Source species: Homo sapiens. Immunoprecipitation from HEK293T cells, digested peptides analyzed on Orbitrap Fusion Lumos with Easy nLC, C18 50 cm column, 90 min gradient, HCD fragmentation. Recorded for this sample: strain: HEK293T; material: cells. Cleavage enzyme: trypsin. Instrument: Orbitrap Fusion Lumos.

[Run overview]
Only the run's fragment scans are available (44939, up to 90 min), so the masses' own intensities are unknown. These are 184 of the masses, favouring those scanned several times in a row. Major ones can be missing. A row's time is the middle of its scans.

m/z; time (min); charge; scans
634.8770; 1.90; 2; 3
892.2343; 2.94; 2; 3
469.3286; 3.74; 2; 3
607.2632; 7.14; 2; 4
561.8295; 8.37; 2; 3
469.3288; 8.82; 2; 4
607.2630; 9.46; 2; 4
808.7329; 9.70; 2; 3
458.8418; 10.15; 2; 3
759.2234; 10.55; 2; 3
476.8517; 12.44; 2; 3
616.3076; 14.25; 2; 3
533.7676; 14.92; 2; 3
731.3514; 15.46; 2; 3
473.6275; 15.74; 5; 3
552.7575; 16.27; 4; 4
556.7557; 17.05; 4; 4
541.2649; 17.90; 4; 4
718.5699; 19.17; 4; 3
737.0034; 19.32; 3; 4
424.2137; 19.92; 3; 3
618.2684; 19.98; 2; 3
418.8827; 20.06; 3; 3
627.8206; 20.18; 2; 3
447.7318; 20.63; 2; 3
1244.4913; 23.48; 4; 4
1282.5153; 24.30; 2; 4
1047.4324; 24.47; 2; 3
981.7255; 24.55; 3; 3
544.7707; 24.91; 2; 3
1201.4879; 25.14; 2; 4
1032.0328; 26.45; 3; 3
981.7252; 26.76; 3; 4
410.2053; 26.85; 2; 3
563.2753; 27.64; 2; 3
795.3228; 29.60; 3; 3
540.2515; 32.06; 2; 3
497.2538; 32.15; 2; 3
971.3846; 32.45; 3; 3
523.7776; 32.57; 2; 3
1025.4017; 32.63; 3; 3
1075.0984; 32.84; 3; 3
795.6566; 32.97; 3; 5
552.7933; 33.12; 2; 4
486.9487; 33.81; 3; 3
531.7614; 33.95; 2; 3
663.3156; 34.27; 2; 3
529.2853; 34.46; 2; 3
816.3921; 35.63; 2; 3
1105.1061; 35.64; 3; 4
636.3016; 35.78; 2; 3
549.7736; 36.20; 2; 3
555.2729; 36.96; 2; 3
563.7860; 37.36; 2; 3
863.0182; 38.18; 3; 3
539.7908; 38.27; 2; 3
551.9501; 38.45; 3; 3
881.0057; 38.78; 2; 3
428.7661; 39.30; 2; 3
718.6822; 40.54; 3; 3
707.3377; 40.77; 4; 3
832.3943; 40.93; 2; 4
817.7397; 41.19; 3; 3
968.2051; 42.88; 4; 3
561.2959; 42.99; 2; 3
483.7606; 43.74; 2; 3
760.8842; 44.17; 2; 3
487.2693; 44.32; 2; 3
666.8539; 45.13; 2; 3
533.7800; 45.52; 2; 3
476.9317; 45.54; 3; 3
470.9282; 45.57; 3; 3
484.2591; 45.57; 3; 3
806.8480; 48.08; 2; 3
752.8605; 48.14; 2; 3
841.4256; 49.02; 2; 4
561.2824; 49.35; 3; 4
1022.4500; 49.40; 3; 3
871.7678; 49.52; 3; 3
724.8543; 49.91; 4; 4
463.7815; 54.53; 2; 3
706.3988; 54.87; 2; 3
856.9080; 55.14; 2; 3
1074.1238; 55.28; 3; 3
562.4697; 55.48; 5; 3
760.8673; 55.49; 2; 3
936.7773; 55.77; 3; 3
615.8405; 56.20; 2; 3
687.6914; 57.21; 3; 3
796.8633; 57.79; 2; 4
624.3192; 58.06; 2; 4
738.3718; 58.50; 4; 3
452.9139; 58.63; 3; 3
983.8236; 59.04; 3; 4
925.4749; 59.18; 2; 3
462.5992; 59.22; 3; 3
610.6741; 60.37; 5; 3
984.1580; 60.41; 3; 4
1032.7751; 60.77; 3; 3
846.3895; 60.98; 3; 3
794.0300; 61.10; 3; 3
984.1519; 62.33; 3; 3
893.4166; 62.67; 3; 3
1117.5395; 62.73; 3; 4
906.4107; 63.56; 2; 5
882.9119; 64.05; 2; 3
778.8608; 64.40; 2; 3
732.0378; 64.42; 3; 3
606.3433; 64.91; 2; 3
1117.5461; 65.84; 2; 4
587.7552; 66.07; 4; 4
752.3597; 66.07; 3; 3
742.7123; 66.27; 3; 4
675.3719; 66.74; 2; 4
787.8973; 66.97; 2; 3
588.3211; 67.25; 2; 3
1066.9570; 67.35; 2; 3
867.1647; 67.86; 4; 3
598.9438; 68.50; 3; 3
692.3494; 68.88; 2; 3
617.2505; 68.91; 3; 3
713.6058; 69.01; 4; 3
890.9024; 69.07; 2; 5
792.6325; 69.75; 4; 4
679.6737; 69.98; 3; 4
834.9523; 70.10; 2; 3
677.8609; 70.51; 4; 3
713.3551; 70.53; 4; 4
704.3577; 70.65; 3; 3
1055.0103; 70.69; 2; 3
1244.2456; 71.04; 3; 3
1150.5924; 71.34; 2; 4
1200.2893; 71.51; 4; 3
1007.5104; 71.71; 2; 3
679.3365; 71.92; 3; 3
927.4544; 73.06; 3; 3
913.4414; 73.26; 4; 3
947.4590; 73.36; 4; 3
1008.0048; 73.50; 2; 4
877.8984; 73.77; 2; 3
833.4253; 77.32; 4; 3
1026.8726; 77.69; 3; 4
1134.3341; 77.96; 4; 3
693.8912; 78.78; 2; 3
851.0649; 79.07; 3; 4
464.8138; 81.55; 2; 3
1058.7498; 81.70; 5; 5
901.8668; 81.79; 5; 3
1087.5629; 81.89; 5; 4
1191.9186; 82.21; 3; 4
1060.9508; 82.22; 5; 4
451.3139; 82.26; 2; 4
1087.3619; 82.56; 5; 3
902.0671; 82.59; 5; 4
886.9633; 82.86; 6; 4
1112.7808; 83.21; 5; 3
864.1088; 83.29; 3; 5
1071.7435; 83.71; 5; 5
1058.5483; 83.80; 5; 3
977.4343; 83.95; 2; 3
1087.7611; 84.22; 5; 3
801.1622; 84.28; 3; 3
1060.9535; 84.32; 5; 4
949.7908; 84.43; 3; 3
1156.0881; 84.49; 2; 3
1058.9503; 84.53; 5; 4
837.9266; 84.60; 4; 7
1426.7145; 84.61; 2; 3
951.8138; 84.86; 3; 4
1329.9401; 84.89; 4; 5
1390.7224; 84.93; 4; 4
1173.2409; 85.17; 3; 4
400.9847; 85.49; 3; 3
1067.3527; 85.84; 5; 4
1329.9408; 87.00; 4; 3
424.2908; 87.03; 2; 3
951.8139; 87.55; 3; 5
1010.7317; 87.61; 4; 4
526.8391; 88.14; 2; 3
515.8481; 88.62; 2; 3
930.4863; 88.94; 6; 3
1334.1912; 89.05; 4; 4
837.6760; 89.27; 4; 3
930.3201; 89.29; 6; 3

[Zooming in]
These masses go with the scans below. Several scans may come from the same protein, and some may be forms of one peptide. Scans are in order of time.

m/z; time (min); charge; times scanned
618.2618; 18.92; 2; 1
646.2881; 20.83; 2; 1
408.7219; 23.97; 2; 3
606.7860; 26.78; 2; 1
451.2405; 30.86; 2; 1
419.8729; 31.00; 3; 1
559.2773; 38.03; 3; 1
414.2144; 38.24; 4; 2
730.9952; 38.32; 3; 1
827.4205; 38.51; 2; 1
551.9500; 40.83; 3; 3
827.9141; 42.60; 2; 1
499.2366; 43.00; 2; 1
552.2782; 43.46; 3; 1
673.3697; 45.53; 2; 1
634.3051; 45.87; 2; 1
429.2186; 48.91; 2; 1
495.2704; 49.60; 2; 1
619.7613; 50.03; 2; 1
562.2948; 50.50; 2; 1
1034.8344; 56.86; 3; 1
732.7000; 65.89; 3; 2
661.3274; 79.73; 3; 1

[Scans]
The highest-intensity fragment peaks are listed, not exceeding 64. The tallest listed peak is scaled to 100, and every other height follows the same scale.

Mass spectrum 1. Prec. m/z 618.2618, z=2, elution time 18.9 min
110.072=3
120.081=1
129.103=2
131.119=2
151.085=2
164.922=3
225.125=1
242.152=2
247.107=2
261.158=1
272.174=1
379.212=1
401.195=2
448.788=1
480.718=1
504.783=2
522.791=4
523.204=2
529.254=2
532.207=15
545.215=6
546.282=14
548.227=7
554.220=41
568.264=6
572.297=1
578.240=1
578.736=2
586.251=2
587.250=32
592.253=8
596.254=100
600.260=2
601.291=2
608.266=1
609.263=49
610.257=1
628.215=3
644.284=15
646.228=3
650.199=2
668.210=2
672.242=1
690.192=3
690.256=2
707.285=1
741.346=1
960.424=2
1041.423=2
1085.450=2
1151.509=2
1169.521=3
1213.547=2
Call: KNHAC(cam)EMC(cam)GK isolated at M+1 [possible]
Ions assigned:
* 110.072 = immonium H
* 129.103 = y1-18

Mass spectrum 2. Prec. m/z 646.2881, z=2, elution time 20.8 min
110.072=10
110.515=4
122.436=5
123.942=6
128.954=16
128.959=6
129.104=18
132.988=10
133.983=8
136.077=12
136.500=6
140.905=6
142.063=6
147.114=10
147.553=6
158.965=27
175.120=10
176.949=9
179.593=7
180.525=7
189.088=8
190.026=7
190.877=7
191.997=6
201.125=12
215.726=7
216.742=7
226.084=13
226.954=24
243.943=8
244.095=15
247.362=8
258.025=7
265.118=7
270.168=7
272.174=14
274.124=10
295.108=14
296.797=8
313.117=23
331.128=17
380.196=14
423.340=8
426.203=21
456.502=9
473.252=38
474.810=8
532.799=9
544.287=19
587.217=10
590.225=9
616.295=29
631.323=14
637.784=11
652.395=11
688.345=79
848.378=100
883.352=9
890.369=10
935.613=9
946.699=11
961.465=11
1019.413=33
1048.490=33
Call: ENSLC(cam)GSAPNSR [confident]
Ions assigned:
* 848.378 = y8
* 688.345 = y7
* 473.252 = y4
* 1048.490 = y10
* 313.117 = b3-18
* 426.203 = b4-18
* 544.287 = y5
* 331.128 = b3
* 244.095 = b2
* 631.323 = y6
* 226.084 = b2-18
* 201.125 = int(SL)
* 961.465 = y9
* 637.784 = precursor-17^2
* 587.217 = b5-17
* 274.124 = int(LC(cam))
* 175.120 = y1

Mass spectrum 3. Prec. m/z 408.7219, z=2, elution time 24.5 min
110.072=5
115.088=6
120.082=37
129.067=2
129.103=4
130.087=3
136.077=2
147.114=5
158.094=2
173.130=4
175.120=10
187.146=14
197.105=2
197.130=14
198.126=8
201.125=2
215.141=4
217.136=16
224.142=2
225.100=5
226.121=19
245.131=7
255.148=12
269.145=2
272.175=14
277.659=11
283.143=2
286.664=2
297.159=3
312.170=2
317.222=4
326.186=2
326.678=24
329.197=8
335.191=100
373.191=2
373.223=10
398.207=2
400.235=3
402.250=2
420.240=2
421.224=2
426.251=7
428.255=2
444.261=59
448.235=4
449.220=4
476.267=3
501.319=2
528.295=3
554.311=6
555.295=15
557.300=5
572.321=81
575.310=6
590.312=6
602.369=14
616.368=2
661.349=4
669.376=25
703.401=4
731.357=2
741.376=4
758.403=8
Call: FPQATPR [confident]
Ions assigned:
* 335.191 = y6^2
* 572.321 = y5
* 444.261 = y4
* 120.082 = immonium F
* 669.376 = y6
* 326.678 = y6-17^2
* 226.121 = int(PQ)
* 217.136 = a2
* 555.295 = y5-17
* 272.175 = y2
* 255.148 = y2-17
* 277.659 = y5-18^2
* 175.120 = y1
* 373.223 = y3
* 198.126 = int(PQ-28)
* 426.251 = y4-18
* 245.131 = b2
* 554.311 = y5-18
* 297.159 = int(PQA)
* 326.186 = y6-18^2
* 286.664 = y5^2
* 398.207 = int(PQAT)
* 373.191 = b3
* 158.094 = y1-17

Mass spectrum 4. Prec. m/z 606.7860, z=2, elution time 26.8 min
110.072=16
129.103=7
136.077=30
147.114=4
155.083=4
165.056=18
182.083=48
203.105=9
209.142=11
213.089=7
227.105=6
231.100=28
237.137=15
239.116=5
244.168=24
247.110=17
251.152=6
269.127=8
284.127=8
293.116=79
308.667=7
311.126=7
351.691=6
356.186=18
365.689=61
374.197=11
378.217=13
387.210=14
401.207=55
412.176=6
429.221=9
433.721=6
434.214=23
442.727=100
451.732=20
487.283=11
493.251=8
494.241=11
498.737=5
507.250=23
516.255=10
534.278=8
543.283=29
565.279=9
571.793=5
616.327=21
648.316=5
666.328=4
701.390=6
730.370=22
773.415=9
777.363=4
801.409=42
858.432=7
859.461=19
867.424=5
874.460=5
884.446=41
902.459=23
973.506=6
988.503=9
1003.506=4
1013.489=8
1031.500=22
Call: HVHLENATEY [confident]
Ions assigned:
* 442.727 = b8-18^2
* 293.116 = y2-18
* 365.689 = b6^2
* 401.207 = b7^2
* 182.083 = y1
* 801.409 = b7
* 884.446 = b8-18
* 136.077 = immonium Y
* 231.100 = int(TE)
* 507.250 = b9-18^2
* 902.459 = b8
* 730.370 = b6
* 1031.500 = b9
* 616.327 = b5
* 451.732 = b8^2
* 356.186 = b3-18
* 110.072 = immonium H
* 237.137 = b2
* 209.142 = a2
* 374.197 = b3
* 494.241 = int(HLEN)
* 487.283 = b4
* 516.255 = b9^2
* 203.105 = int(TE-28)
* 773.415 = a7
* 1013.489 = b9-18
* 308.667 = b5^2
* 213.089 = int(TE-18)
* 311.126 = y2
* 251.152 = int(HL)
* 412.176 = y3
* 874.460 = a8
* 1003.506 = a9

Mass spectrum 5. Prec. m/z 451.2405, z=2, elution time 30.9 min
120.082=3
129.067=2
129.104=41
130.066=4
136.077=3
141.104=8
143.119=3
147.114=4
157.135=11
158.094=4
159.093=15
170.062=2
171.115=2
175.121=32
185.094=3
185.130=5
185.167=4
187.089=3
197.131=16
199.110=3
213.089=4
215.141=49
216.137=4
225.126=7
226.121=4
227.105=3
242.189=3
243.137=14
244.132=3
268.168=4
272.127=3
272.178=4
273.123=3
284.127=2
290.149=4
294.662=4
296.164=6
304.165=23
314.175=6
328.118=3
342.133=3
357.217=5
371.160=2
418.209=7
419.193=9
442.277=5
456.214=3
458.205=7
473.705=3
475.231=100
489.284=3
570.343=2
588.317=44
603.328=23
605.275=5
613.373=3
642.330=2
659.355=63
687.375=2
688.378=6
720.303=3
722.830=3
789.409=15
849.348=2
Call: ELALGQDR [confident]
Ions assigned:
* 475.231 = y4
* 659.355 = y6
* 215.141 = a2
* 588.317 = y5
* 175.121 = y1
* 243.137 = b2
* 157.135 = int(LA-28)
* 225.126 = b2-18
* 458.205 = y4-17
* 418.209 = y3
* 314.175 = b3
* 296.164 = b3-18
* 185.130 = int(LA)
* 290.149 = y2
* 294.662 = y5^2
* 158.094 = y1-17
* 143.119 = int(LG-28)
* 273.123 = y2-17
* 171.115 = int(LG)
* 642.330 = y6-17
Looks chimeric with: IKDPDASKPEDWDER (4+), giving b2 242.189, y2 304.165, b3 357.217, y3 419.193, y4 605.275, y5 720.303, y6 849.348

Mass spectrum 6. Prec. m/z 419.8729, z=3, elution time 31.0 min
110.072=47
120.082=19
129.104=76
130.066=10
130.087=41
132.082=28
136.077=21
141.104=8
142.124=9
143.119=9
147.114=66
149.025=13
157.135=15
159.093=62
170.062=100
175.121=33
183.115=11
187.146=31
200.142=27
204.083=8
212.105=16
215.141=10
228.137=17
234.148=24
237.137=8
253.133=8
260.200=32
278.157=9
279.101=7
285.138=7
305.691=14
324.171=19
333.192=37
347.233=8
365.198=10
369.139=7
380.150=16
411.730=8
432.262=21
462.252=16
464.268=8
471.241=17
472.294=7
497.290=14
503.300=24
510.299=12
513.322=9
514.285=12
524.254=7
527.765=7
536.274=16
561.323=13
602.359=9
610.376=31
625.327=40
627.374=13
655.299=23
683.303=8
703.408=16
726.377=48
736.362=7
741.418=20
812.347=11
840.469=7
Call: WC(cam)AHTNVELK [confident]
Ions assigned:
* 129.104 = y1-18
* 147.114 = y1
* 159.093 = immonium W
* 110.072 = immonium H
* 130.087 = y1-17
* 260.200 = y2
* 536.274 = y9^2
* 703.408 = y6
* 602.359 = y5
* 411.730 = y7-18^2
* 527.765 = y9-17^2
* 369.139 = int(C(cam)AH)
* 840.469 = y7
Looks chimeric with: SVHFPGQAVGTR (3+), giving y1 175.121, b3 324.171, y3 333.192, y4 432.262, b4 471.241, y5 503.300

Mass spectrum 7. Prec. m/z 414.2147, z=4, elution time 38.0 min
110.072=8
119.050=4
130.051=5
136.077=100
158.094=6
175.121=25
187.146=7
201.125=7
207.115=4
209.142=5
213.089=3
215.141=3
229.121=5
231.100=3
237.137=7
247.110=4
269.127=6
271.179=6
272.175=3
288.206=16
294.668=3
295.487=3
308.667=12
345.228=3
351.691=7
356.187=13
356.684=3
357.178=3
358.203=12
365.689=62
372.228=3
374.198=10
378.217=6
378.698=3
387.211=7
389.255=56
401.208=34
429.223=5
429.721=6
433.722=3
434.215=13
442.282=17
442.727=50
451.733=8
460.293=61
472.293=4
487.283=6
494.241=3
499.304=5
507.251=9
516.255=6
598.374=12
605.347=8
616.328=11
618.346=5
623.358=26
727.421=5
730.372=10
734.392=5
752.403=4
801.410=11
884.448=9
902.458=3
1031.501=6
Relative to scan 4, the neutral mass is about 441.27 Da heavier. Shared peaks include scan 4's b6, b6^2, b7, b7^2, b8, b8^2, b9 and b9^2. Moved by the same mass: scan 4's y1 to 623.358 (y5 here), y2 to 752.403 (y6 here).
Call: HVHLENATEYATLR [confident]
Ions assigned:
* 136.077 = immonium Y
* 365.689 = b6^2
* 460.293 = y4
* 389.255 = y3
* 442.727 = b8-18^2
* 401.208 = b7^2
* 623.358 = y5
* 175.121 = y1
* 442.282 = y4-18
* 288.206 = y2
* 356.187 = b3-18
* 308.667 = b5^2
* 616.328 = b5
* 801.410 = b7
* 374.198 = b3
* 730.372 = b6
* 884.448 = b8-18
* 507.251 = b9-18^2
* 110.072 = immonium H
* 451.733 = b8^2
* 605.347 = y5-18
* 237.137 = b2
* 187.146 = int(TL-28)
* 1031.501 = b9
* 271.179 = y2-17
* 158.094 = y1-17
* 516.255 = b9^2
* 487.283 = b4
* 734.392 = y6-18
* 209.142 = a2
* 752.403 = y6
* 494.241 = int(HLEN)
* 215.141 = int(TL)
* 231.100 = int(TE)
* 902.458 = b8
* 357.178 = b6-17^2
* 372.228 = y3-17
* 213.089 = int(TE-18)
* 356.684 = b6-18^2

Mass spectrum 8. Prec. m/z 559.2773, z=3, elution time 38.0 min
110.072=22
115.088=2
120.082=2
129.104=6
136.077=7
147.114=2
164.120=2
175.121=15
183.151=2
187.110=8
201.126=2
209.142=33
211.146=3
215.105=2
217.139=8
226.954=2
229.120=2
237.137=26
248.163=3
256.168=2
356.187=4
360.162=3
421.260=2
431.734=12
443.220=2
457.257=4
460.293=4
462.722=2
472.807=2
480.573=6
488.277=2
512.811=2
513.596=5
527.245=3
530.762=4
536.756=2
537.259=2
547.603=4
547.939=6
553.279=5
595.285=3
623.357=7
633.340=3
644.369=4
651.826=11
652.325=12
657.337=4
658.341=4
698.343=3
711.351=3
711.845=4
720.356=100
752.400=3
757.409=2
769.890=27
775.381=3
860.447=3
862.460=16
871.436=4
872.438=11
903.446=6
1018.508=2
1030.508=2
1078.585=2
Relative to scan 7, the neutral mass is about 21.98 Da heavier. Shared peaks include that scan's b2, y1, y4, y5 and y6. Shifted by that mass, divided by the ion's charge: scan 7's b8^2 to 462.722, b9^2 to 527.245.
Call: HVHLENATEYATLR plus a sodium ion in place of a proton (+21.982 Da), site not determined [probable]
Ions assigned:
* 720.356 = y12^2
* 209.142 = a2
* 769.890 = y13^2
* 237.137 = b2
* 110.072 = immonium H
* 175.121 = y1
* 652.325 = y11^2 isotope
* 651.826 = y11^2
* 136.077 = immonium Y
* 623.357 = y5
* 480.573 = y12^3
* 553.279 = precursor-18^3
* 513.596 = y13^3
* 711.845 = y12-17^2
* 356.187 = b3-18
* 460.293 = y4
* 595.285 = y10^2
* 527.245 = b9^2
* 711.351 = y12-18^2
* 752.400 = y6
* 462.722 = b8^2

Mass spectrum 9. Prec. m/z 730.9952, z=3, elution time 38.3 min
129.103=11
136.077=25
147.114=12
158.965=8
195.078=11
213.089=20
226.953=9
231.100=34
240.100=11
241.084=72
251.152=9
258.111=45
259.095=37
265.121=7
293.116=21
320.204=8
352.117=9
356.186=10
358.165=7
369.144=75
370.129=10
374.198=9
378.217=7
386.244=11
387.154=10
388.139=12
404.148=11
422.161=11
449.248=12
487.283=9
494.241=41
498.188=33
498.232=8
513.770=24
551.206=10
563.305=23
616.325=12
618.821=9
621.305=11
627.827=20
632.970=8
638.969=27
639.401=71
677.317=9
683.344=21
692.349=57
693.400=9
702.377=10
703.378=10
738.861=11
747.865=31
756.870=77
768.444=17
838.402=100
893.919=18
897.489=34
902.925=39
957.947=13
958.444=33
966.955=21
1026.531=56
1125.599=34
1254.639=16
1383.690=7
Call: EEQEYEEEVEEEPRPAAK [confident]
Ions assigned:
* 838.402 = y14^2
* 756.870 = y13^2
* 369.144 = b3-18
* 241.084 = b2-18
* 639.401 = y6
* 692.349 = y12^2
* 1026.531 = y9
* 258.111 = int(EQ)
* 902.925 = y15^2
* 259.095 = b2
* 897.489 = y8
* 1125.599 = y10
* 231.100 = a2
* 958.444 = y16-17^2
* 498.188 = b4-18
* 747.865 = y13-18^2
* 136.077 = immonium Y
* 513.770 = y9^2
* 563.305 = y10^2
* 966.955 = y16^2
* 293.116 = int(EY)
* 683.344 = y12-18^2
* 627.827 = y11^2
* 893.919 = y15-18^2
* 768.444 = y7
* 1254.639 = y11
* 957.947 = y16-18^2
* 147.114 = y1
* 388.139 = int(EEE)
* 449.248 = y8^2
* 129.103 = y1-18
* 386.244 = y4
* 422.161 = int(EYE)
* 404.148 = int(EYE-18)
* 240.100 = int(EQ-18)
* 387.154 = b3
* 370.129 = b3-17
* 551.206 = int(EYEE)
* 618.821 = y11-18^2
* 320.204 = y6^2
* 358.165 = int(EEV)
* 265.121 = int(EY-28)
* 1383.690 = y12

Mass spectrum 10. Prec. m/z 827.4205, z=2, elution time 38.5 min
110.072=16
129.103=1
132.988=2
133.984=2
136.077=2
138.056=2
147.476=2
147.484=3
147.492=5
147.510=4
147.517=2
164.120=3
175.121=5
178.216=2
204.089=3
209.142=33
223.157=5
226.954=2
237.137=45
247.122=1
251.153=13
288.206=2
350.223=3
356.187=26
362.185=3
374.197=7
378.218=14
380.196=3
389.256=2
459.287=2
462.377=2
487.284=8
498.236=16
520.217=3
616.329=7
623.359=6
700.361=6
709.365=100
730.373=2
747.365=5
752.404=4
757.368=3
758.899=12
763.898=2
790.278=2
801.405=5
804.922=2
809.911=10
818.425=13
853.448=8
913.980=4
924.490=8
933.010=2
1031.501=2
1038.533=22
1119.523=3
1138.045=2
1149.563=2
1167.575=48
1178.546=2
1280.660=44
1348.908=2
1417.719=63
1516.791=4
Same neutral mass as scan 7, in a different charge state. Shared peaks include scan 7's b6, b7, b9, y1, y2, y3, y5 and y6.
Call: HVHLENATEYATLR [confident]
Ions assigned:
* 709.365 = y12^2
* 1417.719 = y12
* 1167.575 = y10
* 237.137 = b2
* 1280.660 = y11
* 209.142 = a2
* 356.187 = b3-18
* 1038.533 = y9
* 110.072 = immonium H
* 818.425 = precursor-18^2
* 251.153 = int(HL)
* 758.899 = y13^2
* 853.448 = y7
* 487.284 = b4
* 924.490 = y8
* 374.197 = b3
* 616.329 = b5
* 700.361 = y12-18^2
* 623.359 = y5
* 223.157 = int(HL-28)
* 175.121 = y1
* 801.405 = b7
* 1516.791 = y13
* 752.404 = y6
* 362.185 = int(HLE-18)
* 380.196 = int(HLE)
* 350.223 = int(VHL)
* 1031.501 = b9
* 730.373 = b6
* 288.206 = y2
* 1149.563 = y10-18
* 389.256 = y3
* 459.287 = a4
* 136.077 = immonium Y

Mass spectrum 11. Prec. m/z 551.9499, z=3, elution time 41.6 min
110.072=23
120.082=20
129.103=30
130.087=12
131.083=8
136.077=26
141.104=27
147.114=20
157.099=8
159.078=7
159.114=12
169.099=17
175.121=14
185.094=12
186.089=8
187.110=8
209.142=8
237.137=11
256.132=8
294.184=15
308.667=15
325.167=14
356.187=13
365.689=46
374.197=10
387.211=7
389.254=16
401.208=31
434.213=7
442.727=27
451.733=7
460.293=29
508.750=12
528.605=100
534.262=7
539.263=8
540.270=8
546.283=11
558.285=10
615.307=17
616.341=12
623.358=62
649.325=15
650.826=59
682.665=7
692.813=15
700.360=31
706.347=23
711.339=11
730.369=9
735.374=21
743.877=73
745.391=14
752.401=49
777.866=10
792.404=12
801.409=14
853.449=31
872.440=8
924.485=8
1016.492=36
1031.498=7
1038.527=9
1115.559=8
The same neutral mass as scan 10, at another charge, but 3 min later. Shared peaks include scan 10's b9, y1, y3, y5, y6, y7, y8 and y9.
Call: HVHLENATEYATLR [confident]
Ions assigned:
* 623.358 = y5
* 752.401 = y6
* 365.689 = b6^2
* 401.208 = b7^2
* 853.449 = y7
* 700.360 = y12-18^2
* 460.293 = y4
* 442.727 = b8-18^2
* 136.077 = immonium Y
* 110.072 = immonium H
* 735.374 = y6-17
* 389.254 = y3
* 308.667 = b5^2
* 801.409 = b7
* 175.121 = y1
* 356.187 = b3-18
* 237.137 = b2
* 546.283 = precursor-17^3
* 374.197 = b3
* 730.369 = b6
* 1038.527 = y9
* 924.485 = y8
* 209.142 = a2
* 186.089 = int(NA)
* 451.733 = b8^2
* 1031.498 = b9
Looks chimeric with: APSVANVGSHC(cam)DLSLK (3+), giving y1 147.114, b2 169.099, b3 256.132, y7 872.440, y9 1016.492, y10 1115.559

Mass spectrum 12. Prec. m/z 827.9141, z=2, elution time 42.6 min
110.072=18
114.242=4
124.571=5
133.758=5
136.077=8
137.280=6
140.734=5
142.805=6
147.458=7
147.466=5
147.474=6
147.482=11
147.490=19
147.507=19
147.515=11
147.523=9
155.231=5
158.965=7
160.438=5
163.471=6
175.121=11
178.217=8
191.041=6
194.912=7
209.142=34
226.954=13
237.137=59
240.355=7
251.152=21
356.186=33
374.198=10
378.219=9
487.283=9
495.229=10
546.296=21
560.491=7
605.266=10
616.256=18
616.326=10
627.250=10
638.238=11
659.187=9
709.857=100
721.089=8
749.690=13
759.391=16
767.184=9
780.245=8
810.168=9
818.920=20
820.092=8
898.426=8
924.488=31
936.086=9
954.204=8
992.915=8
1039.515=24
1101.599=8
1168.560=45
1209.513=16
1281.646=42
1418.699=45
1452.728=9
Against scan 7, the neutral mass is about 0.98 Da heavier. The peaks in common include scan 7's b2, b3, b4, b5 and y1.
Call: HVHLEN(deam)ATEYATLR [confident]
Ions assigned:
* 709.857 = y12^2
* 237.137 = b2
* 1418.699 = y12
* 1168.560 = y10
* 1281.646 = y11
* 209.142 = a2
* 356.186 = b3-18
* 924.488 = y8
* 1039.515 = y9
* 251.152 = int(HL)
* 818.920 = precursor-18^2
* 110.072 = immonium H
* 759.391 = y13^2
* 175.121 = y1
* 616.326 = b5
* 374.198 = b3
* 487.283 = b4
* 136.077 = immonium Y

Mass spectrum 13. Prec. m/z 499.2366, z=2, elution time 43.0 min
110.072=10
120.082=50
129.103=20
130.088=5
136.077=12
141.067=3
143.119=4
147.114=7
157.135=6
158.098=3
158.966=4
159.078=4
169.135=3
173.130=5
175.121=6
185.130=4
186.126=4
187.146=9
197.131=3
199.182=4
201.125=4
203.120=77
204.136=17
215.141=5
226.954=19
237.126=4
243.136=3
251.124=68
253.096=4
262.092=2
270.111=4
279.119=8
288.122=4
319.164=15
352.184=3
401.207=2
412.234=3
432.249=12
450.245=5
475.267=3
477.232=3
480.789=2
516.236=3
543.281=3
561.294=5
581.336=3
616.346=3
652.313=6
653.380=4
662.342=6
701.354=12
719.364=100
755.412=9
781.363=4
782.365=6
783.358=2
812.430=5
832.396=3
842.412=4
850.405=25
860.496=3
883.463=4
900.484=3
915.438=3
Call: FMGTELN(deam)GK [confident]
Ions assigned:
* 719.364 = y7
* 251.124 = a2
* 120.082 = immonium F
* 850.405 = y8
* 129.103 = y1-18
* 204.136 = y2
* 319.164 = y3
* 701.354 = y7-18
* 432.249 = y4
* 279.119 = b2
* 147.114 = y1
* 662.342 = y6
* 561.294 = y5
* 130.088 = y1-17
* 215.141 = int(EL-28)
* 159.078 = int(GT)
* 270.111 = int(GTE-18)
* 186.126 = y2-18
* 288.122 = int(GTE)
* 243.136 = int(EL)
* 832.396 = y8-18
* 543.281 = y5-18
* 141.067 = int(GT-18)
* 401.207 = int(GTEL)

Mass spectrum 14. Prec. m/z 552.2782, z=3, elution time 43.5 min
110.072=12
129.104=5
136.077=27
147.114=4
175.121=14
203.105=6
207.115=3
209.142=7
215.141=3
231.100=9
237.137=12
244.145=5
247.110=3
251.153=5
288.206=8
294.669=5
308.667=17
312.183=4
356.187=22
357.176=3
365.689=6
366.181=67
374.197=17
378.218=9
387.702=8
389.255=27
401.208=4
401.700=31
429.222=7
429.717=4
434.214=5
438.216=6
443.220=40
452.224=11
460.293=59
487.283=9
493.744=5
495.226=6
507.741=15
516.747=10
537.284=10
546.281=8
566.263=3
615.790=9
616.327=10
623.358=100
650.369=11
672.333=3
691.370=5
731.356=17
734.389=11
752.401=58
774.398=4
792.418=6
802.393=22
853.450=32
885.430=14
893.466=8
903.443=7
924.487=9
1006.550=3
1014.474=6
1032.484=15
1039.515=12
Same neutral mass as scan 12, in a different charge state. Recurring here: scan 12's b2, b3, b4, b5, y1, y8 and y9.
Call: HVHLEN(deam)ATEYATLR [confident]
Ions assigned:
* 623.358 = y5
* 366.181 = b6^2
* 460.293 = y4
* 752.401 = y6
* 443.220 = b8-18^2
* 853.450 = y7
* 401.700 = b7^2
* 136.077 = immonium Y
* 389.255 = y3
* 356.187 = b3-18
* 802.393 = b7
* 308.667 = b5^2
* 374.197 = b3
* 731.356 = b6
* 507.741 = b9-18^2
* 1032.484 = b9
* 175.121 = y1
* 885.430 = b8-18
* 1039.515 = y9
* 237.137 = b2
* 110.072 = immonium H
* 734.389 = y6-18
* 452.224 = b8^2
* 616.327 = b5
* 516.747 = b9^2
* 924.487 = y8
* 231.100 = int(TE)
* 487.283 = b4
* 288.206 = y2
* 546.281 = precursor-18^3
* 209.142 = a2
* 903.443 = b8
* 1014.474 = b9-18
* 495.226 = int(HLEN(deam))
* 203.105 = int(TE-28)
* 251.153 = int(HL)
* 244.145 = b4^2
* 774.398 = a7
* 312.183 = y5^2
* 215.141 = int(TL)
* 357.176 = b6-18^2

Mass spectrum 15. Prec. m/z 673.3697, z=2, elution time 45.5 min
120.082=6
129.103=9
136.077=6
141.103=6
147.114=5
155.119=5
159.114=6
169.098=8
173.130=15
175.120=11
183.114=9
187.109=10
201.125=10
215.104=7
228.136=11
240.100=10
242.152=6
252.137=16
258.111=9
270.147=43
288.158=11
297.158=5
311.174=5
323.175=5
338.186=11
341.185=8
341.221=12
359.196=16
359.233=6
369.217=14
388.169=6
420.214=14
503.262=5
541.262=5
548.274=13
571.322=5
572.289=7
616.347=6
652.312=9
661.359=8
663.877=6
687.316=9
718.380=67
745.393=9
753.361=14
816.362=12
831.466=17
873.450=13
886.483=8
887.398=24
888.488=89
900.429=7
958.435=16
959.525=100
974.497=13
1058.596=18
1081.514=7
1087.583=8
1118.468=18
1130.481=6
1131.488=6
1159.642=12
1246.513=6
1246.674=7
Call: VSTVAGIGIQGTDK [confident]
Ions assigned:
* 959.525 = y10
* 888.488 = y9
* 718.380 = y7
* 270.147 = b3-18
* 1058.596 = y11
* 831.466 = y8
* 359.196 = int(STVA)
* 173.130 = int(TV-28)
* 369.217 = b4-18
* 420.214 = y4
* 548.274 = y5
* 1159.642 = y12
* 341.221 = int(VAGI)
* 228.136 = int(VAG)
* 288.158 = b3
* 187.109 = b2
* 201.125 = int(TV)
* 129.103 = y1-18
* 183.114 = int(TV-18)
* 169.098 = b2-18
* 661.359 = y6
* 1246.674 = y13
* 242.152 = int(IQ)
* 159.114 = a2
* 147.114 = y1
* 571.322 = y12-18^2

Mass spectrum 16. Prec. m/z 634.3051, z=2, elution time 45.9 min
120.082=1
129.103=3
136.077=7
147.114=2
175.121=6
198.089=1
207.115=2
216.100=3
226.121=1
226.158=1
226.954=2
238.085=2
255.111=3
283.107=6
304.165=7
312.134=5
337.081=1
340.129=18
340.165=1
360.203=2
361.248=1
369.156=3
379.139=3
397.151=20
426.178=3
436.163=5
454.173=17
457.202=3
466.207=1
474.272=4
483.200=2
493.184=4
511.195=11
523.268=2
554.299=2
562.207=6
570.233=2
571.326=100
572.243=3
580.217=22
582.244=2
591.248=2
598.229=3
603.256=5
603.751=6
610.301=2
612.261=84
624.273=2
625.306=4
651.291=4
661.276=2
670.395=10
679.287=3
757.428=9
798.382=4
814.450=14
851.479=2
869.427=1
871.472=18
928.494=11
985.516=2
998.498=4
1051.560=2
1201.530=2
Call: (pyro)-QGGGGGGGSVPGIER [confident]
Ions assigned:
* 571.326 = y5
* 580.217 = b9-18
* 397.151 = b6
* 340.129 = b5
* 871.472 = y9
* 454.173 = b7
* 814.450 = y8
* 928.494 = y10
* 511.195 = b8
* 670.395 = y6
* 757.428 = y7
* 304.165 = y2
* 283.107 = b4
* 175.121 = y1
* 312.134 = a5
* 436.163 = b7-18
* 493.184 = b8-18
* 625.306 = precursor-18^2
* 474.272 = y4
* 598.229 = b9
* 679.287 = b10-18
* 255.111 = a4
* 369.156 = a6
* 379.139 = b6-18
* 426.178 = a7
* 554.299 = y5-17
* 483.200 = a8
* 985.516 = y11
* 570.233 = a9
* 198.089 = a3

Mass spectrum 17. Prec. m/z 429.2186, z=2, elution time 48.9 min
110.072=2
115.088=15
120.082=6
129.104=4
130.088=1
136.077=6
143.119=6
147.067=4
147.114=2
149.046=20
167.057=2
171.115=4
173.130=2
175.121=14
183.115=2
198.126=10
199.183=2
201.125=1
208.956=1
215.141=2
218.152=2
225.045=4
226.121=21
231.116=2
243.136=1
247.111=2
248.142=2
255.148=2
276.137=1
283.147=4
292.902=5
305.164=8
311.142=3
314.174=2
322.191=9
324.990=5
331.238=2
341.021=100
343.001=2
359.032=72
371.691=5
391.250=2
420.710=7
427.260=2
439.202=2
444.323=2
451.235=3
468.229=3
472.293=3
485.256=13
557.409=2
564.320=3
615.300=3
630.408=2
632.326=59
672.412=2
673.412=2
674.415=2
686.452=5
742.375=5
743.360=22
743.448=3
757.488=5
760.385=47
Call: PQC(cam)PVTR [unlikely]; QPC(cam)PVTR [unlikely]
These differ by one swap of neighbours.
Ions assigned, assuming the first:
* 632.326 = y5
* 760.385 = y6
* 743.360 = y6-17
* 226.121 = b2
* 175.121 = y1
* 198.126 = a2
* 420.710 = precursor-17^2
* 371.691 = y6-18^2
* 742.375 = y6-18
* 472.293 = y4
* 615.300 = y5-17

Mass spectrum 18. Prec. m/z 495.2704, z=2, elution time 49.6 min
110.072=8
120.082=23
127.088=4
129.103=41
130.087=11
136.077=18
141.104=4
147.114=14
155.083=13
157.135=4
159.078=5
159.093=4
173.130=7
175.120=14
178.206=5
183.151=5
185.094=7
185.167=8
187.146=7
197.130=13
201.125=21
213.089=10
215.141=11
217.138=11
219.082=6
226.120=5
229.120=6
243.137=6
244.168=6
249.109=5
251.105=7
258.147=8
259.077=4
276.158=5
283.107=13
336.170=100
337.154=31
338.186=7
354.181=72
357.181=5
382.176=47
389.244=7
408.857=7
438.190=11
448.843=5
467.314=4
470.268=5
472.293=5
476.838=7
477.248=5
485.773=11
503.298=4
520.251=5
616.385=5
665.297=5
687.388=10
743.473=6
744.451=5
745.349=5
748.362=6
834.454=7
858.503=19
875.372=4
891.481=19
Call: MDQLLLEK [probable]
Ions assigned:
* 129.103 = y1-18
* 858.503 = y7
* 147.114 = y1
* 130.087 = y1-17
* 258.147 = y2-18
* 389.244 = y3
* 743.473 = y6
* 219.082 = a2
* 276.158 = y2

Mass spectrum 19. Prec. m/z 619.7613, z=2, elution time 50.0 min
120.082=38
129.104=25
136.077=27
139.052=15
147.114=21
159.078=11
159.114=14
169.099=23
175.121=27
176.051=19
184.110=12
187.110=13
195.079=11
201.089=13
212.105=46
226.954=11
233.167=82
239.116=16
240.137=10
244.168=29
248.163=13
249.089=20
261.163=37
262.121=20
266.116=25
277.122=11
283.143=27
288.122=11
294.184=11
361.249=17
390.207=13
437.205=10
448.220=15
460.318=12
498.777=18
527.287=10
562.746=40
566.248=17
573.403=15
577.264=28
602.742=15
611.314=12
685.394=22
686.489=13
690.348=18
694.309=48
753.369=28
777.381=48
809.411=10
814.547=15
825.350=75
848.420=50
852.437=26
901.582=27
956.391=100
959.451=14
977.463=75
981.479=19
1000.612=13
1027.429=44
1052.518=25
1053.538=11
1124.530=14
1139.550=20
Call: NPAMMQEMMR [confident]
Ions assigned:
* 956.391 = y7
* 825.350 = y6
* 694.309 = y5
* 212.105 = b2
* 1027.429 = y8
* 562.746 = y9^2
* 175.121 = y1
* 283.143 = b3
* 266.116 = b3-17
* 566.248 = y4
* 184.110 = a2
* 195.079 = b2-17
* 437.205 = y3
Looks chimeric with: LFEASIETGDR (2+), giving b2 261.163, b3 390.207, y4 448.220, y5 577.264, y6 690.348, y7 777.381, y8 848.420, y9 977.463, y10 1124.530

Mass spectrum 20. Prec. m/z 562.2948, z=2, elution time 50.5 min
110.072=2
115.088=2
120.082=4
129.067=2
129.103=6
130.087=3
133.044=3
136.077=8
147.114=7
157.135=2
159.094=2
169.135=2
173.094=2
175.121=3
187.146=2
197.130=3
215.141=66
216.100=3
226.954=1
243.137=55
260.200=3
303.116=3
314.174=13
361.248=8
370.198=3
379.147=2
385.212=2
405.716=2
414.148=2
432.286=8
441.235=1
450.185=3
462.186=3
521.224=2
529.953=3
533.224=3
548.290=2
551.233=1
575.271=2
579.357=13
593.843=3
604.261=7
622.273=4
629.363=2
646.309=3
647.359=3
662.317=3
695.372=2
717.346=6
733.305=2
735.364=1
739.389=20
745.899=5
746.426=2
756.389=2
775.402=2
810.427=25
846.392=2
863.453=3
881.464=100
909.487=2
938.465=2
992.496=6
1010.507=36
Call: IEAAC(cam)FATIK [confident]
Ions assigned:
* 881.464 = y8
* 215.141 = a2
* 243.137 = b2
* 1010.507 = y9
* 810.427 = y7
* 739.389 = y6
* 579.357 = y5
* 314.174 = b3
* 361.248 = y3
* 432.286 = y4
* 147.114 = y1
* 992.496 = y9-18
* 129.103 = y1-18
* 120.082 = immonium F
* 370.198 = y6^2
* 260.200 = y2
* 303.116 = int(AAC(cam))
* 130.087 = y1-17
* 450.185 = int(AAC(cam)F)
* 863.453 = y8-18
* 133.044 = immonium C(cam)
* 173.094 = int(AT)
* 405.716 = y7^2
* 379.147 = int(AC(cam)F)
* 385.212 = b4
* 846.392 = b8-18
* 441.235 = y8^2

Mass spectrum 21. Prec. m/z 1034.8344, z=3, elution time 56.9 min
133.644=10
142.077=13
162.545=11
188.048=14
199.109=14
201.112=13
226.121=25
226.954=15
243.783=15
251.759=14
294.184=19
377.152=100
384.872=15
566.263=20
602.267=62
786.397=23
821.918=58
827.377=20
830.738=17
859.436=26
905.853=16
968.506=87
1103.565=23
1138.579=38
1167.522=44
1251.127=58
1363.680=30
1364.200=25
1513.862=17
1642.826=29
Call: TPAQLAGHMQTHLGGAAPPVPGDAPQPQPTC(cam) [possible]
Ions assigned:
* 377.152 = y3
* 968.506 = b20^2
* 602.267 = y5
* 821.918 = b17^2
* 1251.127 = b26^2
* 1167.522 = y11
* 1138.579 = b24^2
* 1363.680 = b28^2
* 1642.826 = b17
* 226.121 = int(PQ)
* 786.397 = b16^2
* 566.263 = int(PGDAPQ)
* 827.377 = y7
* 294.184 = int(PPV)
* 199.109 = b2

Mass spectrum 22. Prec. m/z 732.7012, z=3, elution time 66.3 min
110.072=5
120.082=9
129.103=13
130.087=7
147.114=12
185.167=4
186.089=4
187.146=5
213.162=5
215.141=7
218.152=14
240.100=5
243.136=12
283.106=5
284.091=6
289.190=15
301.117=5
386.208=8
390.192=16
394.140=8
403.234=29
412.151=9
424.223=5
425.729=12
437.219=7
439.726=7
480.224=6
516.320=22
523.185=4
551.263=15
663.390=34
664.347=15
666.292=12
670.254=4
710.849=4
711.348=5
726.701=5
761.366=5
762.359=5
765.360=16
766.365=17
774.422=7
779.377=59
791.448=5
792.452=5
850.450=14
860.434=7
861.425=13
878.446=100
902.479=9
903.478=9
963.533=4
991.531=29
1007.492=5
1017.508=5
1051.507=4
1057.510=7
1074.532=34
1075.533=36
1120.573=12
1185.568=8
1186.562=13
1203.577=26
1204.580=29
Call: GLKKDSFSQESSPSSPSDLAK isolated at M+1 [possible]; FITDNTVEERIVERAEM(ox)K [unlikely]
The evidence is split between these peptides.
Ions assigned, assuming the first:
* 1075.533 = y11
* 1204.580 = y12
* 991.531 = b9
* 218.152 = y2
* 1186.562 = y12-18
* 129.103 = y1-18
* 147.114 = y1
* 1120.573 = b10
* 120.082 = immonium F
* 130.087 = y1-17
* 726.701 = precursor-17^3
* 963.533 = a9

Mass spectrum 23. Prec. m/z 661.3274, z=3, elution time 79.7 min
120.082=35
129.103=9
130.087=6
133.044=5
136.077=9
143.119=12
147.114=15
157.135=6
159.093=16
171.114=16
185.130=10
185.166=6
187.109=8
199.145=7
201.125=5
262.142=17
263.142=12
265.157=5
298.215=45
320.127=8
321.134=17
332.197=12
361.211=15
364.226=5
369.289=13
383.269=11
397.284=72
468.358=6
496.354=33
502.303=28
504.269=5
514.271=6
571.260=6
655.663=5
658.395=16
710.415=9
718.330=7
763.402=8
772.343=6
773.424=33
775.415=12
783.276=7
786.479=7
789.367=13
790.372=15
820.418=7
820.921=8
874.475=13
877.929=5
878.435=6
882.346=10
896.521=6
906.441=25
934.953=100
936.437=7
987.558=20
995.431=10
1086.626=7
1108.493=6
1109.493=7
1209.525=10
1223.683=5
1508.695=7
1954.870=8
Call: DPMNLFAFGDVDGVGINAK isolated at M+2 [confident]
Ions assigned:
* 120.082 = immonium F
* 773.424 = y8
* 502.303 = y5
* 658.395 = y7
* 790.372 = b7 isotope
* 147.114 = y1
* 789.367 = b7
* 332.197 = y3
* 129.103 = y1-18
* 320.127 = int(FGD)
* 718.330 = b6
* 1109.493 = b10 isotope
* 936.437 = b8
* 571.260 = b5
* 130.087 = y1-17
* 772.343 = b7-17
* 1108.493 = b10
* 201.125 = y2-17

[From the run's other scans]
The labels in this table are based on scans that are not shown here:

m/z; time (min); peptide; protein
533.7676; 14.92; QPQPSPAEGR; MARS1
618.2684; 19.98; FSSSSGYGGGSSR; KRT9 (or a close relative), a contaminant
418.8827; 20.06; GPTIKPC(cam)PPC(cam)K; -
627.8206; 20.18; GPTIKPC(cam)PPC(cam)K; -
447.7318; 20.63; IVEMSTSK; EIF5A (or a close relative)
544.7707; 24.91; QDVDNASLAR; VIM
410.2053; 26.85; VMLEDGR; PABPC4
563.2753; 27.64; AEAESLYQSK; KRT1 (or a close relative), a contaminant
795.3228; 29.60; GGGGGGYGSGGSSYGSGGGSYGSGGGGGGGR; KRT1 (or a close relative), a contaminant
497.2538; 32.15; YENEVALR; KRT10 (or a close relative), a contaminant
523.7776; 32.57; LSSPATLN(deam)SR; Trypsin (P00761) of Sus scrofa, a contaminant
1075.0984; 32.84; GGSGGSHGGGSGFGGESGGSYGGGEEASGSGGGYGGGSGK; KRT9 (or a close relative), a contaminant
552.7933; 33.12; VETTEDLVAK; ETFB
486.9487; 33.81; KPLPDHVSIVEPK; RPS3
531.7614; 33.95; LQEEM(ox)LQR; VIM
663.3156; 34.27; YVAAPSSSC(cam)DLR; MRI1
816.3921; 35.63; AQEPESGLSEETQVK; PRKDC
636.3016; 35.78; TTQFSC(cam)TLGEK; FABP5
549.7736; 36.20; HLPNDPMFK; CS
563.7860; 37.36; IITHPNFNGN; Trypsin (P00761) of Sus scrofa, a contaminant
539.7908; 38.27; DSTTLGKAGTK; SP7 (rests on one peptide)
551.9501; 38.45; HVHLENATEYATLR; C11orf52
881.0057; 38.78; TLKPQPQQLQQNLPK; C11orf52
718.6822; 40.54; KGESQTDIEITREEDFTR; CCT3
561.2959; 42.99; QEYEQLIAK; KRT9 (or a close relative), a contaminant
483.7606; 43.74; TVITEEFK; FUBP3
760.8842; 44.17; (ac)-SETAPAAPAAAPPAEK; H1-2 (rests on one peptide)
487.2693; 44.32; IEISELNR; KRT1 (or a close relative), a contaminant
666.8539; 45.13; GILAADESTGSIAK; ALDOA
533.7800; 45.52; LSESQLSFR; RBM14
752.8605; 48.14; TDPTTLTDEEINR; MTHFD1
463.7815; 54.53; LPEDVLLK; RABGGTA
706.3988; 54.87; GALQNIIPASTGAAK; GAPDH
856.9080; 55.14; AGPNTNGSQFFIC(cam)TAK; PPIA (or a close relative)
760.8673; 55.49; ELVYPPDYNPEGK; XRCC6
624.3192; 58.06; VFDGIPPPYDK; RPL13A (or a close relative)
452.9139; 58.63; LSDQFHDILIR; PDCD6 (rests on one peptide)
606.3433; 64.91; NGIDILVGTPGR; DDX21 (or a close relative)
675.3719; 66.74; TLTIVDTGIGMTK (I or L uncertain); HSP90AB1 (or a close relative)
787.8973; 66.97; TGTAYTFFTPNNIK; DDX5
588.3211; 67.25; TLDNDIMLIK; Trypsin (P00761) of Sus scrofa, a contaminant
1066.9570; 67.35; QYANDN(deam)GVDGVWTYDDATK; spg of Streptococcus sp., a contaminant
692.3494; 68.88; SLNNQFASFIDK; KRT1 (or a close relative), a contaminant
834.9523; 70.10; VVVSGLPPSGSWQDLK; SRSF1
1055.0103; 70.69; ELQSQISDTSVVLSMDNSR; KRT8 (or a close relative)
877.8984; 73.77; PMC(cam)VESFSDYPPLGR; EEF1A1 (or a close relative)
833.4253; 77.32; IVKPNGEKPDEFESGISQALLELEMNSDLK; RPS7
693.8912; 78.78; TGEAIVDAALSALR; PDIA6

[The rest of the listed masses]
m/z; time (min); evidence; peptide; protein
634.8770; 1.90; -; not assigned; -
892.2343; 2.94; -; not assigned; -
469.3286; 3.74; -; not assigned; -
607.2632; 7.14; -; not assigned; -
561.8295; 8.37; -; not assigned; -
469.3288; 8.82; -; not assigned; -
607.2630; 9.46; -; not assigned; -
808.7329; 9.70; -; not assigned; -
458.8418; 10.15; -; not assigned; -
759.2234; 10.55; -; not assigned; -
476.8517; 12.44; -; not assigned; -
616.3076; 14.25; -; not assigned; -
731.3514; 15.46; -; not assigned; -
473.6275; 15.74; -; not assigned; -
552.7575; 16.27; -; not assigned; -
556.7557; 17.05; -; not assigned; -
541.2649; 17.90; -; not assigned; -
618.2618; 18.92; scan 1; KNHAC(cam)EMC(cam)GK isolated at M+1 (uncertain); MAZ (or a close relative), if the peptide is right
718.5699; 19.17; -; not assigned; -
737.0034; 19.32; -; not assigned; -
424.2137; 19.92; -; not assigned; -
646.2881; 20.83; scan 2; ENSLC(cam)GSAPNSR; ERCC6L
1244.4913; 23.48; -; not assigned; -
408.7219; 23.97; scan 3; FPQATPR; C11orf52
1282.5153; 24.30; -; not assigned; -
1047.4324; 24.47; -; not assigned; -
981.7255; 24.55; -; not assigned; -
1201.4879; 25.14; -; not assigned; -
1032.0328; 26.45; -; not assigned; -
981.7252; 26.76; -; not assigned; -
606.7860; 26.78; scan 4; HVHLENATEY; C11orf52
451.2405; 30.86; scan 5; ELALGQDR; DDT (or a close relative)
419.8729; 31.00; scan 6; WC(cam)AHTNVELK; PRKDC
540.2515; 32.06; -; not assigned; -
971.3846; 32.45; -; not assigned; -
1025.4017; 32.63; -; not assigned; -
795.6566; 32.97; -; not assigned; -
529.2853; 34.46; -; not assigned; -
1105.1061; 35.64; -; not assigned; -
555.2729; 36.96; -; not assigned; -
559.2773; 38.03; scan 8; HVHLENATEYATLR + a sodium ion in place of a proton (+21.982 Da) (site open); C11orf52
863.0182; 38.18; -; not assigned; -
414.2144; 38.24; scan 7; HVHLENATEYATLR; C11orf52
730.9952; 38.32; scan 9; EEQEYEEEVEEEPRPAAK; EPB41L2
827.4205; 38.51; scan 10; HVHLENATEYATLR; C11orf52
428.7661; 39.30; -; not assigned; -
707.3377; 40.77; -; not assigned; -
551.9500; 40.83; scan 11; HVHLENATEYATLR; C11orf52
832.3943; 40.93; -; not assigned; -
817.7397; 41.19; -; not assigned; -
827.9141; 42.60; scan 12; HVHLEN(deam)ATEYATLR; C11orf52
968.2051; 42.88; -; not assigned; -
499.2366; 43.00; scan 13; FMGTELN(deam)GK; PHGDH
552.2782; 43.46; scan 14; HVHLEN(deam)ATEYATLR; C11orf52
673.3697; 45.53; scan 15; VSTVAGIGIQGTDK; NHLRC2
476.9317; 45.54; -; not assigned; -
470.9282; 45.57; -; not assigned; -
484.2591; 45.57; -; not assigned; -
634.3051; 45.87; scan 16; (pyro)-QGGGGGGGSVPGIER; HNRNPM
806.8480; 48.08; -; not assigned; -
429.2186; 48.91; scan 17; PQC(cam)PVTR (only a guess); -
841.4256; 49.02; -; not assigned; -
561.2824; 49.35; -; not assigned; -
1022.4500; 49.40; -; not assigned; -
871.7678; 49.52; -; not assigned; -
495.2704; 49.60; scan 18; MDQLLLEK; GOLGB1
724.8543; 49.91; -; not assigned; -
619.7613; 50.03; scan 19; NPAMMQEMMR; UBQLN1 (or a close relative)
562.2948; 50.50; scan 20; IEAAC(cam)FATIK; IDH3A
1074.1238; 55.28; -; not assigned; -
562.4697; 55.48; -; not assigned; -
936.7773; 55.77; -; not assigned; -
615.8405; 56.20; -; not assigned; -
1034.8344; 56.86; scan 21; TPAQLAGHMQTHLGGAAPPVPGDAPQPQPTC(cam) (uncertain); MAZ, if the peptide is right
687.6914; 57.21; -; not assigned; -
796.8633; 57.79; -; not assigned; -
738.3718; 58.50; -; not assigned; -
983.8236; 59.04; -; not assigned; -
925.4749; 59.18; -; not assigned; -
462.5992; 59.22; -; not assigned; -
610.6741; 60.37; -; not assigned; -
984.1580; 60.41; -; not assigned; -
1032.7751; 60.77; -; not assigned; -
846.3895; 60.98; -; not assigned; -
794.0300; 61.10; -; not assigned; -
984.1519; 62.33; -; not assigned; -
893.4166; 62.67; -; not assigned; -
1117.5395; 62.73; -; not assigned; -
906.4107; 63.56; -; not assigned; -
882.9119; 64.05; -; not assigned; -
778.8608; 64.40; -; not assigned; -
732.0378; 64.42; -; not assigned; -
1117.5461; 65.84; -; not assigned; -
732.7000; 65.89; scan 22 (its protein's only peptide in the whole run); GLKKDSFSQESSPSSPSDLAK isolated at M+1 (uncertain); PCLO, if the peptide is right (rests on one peptide)
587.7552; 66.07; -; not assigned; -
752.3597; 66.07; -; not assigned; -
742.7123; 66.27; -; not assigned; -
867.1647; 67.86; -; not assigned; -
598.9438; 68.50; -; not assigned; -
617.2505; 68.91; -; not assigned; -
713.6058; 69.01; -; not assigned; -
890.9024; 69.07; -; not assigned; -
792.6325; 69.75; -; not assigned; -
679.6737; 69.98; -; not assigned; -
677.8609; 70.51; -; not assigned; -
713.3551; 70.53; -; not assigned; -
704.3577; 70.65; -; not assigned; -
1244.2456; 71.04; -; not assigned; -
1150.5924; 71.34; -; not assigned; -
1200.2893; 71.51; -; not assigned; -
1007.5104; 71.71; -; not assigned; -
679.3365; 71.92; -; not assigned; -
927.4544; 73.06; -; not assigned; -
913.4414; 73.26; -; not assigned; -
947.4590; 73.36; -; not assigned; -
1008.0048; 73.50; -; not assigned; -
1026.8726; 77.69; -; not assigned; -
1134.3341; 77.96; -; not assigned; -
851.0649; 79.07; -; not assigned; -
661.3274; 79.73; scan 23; DPMNLFAFGDVDGVGINAK isolated at M+2; NHLRC2
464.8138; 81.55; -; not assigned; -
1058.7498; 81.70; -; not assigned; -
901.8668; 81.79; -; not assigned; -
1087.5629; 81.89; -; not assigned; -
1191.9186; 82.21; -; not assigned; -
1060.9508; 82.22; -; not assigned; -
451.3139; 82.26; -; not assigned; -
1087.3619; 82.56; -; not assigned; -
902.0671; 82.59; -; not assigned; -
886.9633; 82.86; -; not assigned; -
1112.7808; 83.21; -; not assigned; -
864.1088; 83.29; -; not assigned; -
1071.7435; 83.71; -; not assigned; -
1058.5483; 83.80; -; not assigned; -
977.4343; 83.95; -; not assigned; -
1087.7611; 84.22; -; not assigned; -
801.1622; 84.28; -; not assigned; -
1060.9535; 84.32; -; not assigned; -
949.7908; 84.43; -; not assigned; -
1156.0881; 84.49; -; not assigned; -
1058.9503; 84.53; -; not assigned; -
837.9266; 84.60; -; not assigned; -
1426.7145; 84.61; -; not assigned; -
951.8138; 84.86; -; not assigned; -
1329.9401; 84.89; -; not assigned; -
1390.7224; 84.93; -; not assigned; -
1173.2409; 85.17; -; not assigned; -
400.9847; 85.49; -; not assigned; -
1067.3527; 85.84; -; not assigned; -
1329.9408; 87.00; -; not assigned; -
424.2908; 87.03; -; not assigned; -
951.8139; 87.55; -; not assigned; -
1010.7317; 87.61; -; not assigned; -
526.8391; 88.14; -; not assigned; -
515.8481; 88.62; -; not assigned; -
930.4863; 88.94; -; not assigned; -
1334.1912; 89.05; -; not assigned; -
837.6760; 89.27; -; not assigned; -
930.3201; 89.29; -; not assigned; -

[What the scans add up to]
- Scans 3, 4, 7, 8, 10, 11, 12 and 14: 3 peptides of Uncharacterized protein C11orf52 (C11orf52, Q96A22). These scans cover residues 94-114 of its 123 residues.
- Scans 15 and 23: 2 peptides of NHL repeat-containing protein 2 (NHLRC2, Q8NBF2). These scans cover residues 311-324 and 455-473 of its 726 residues.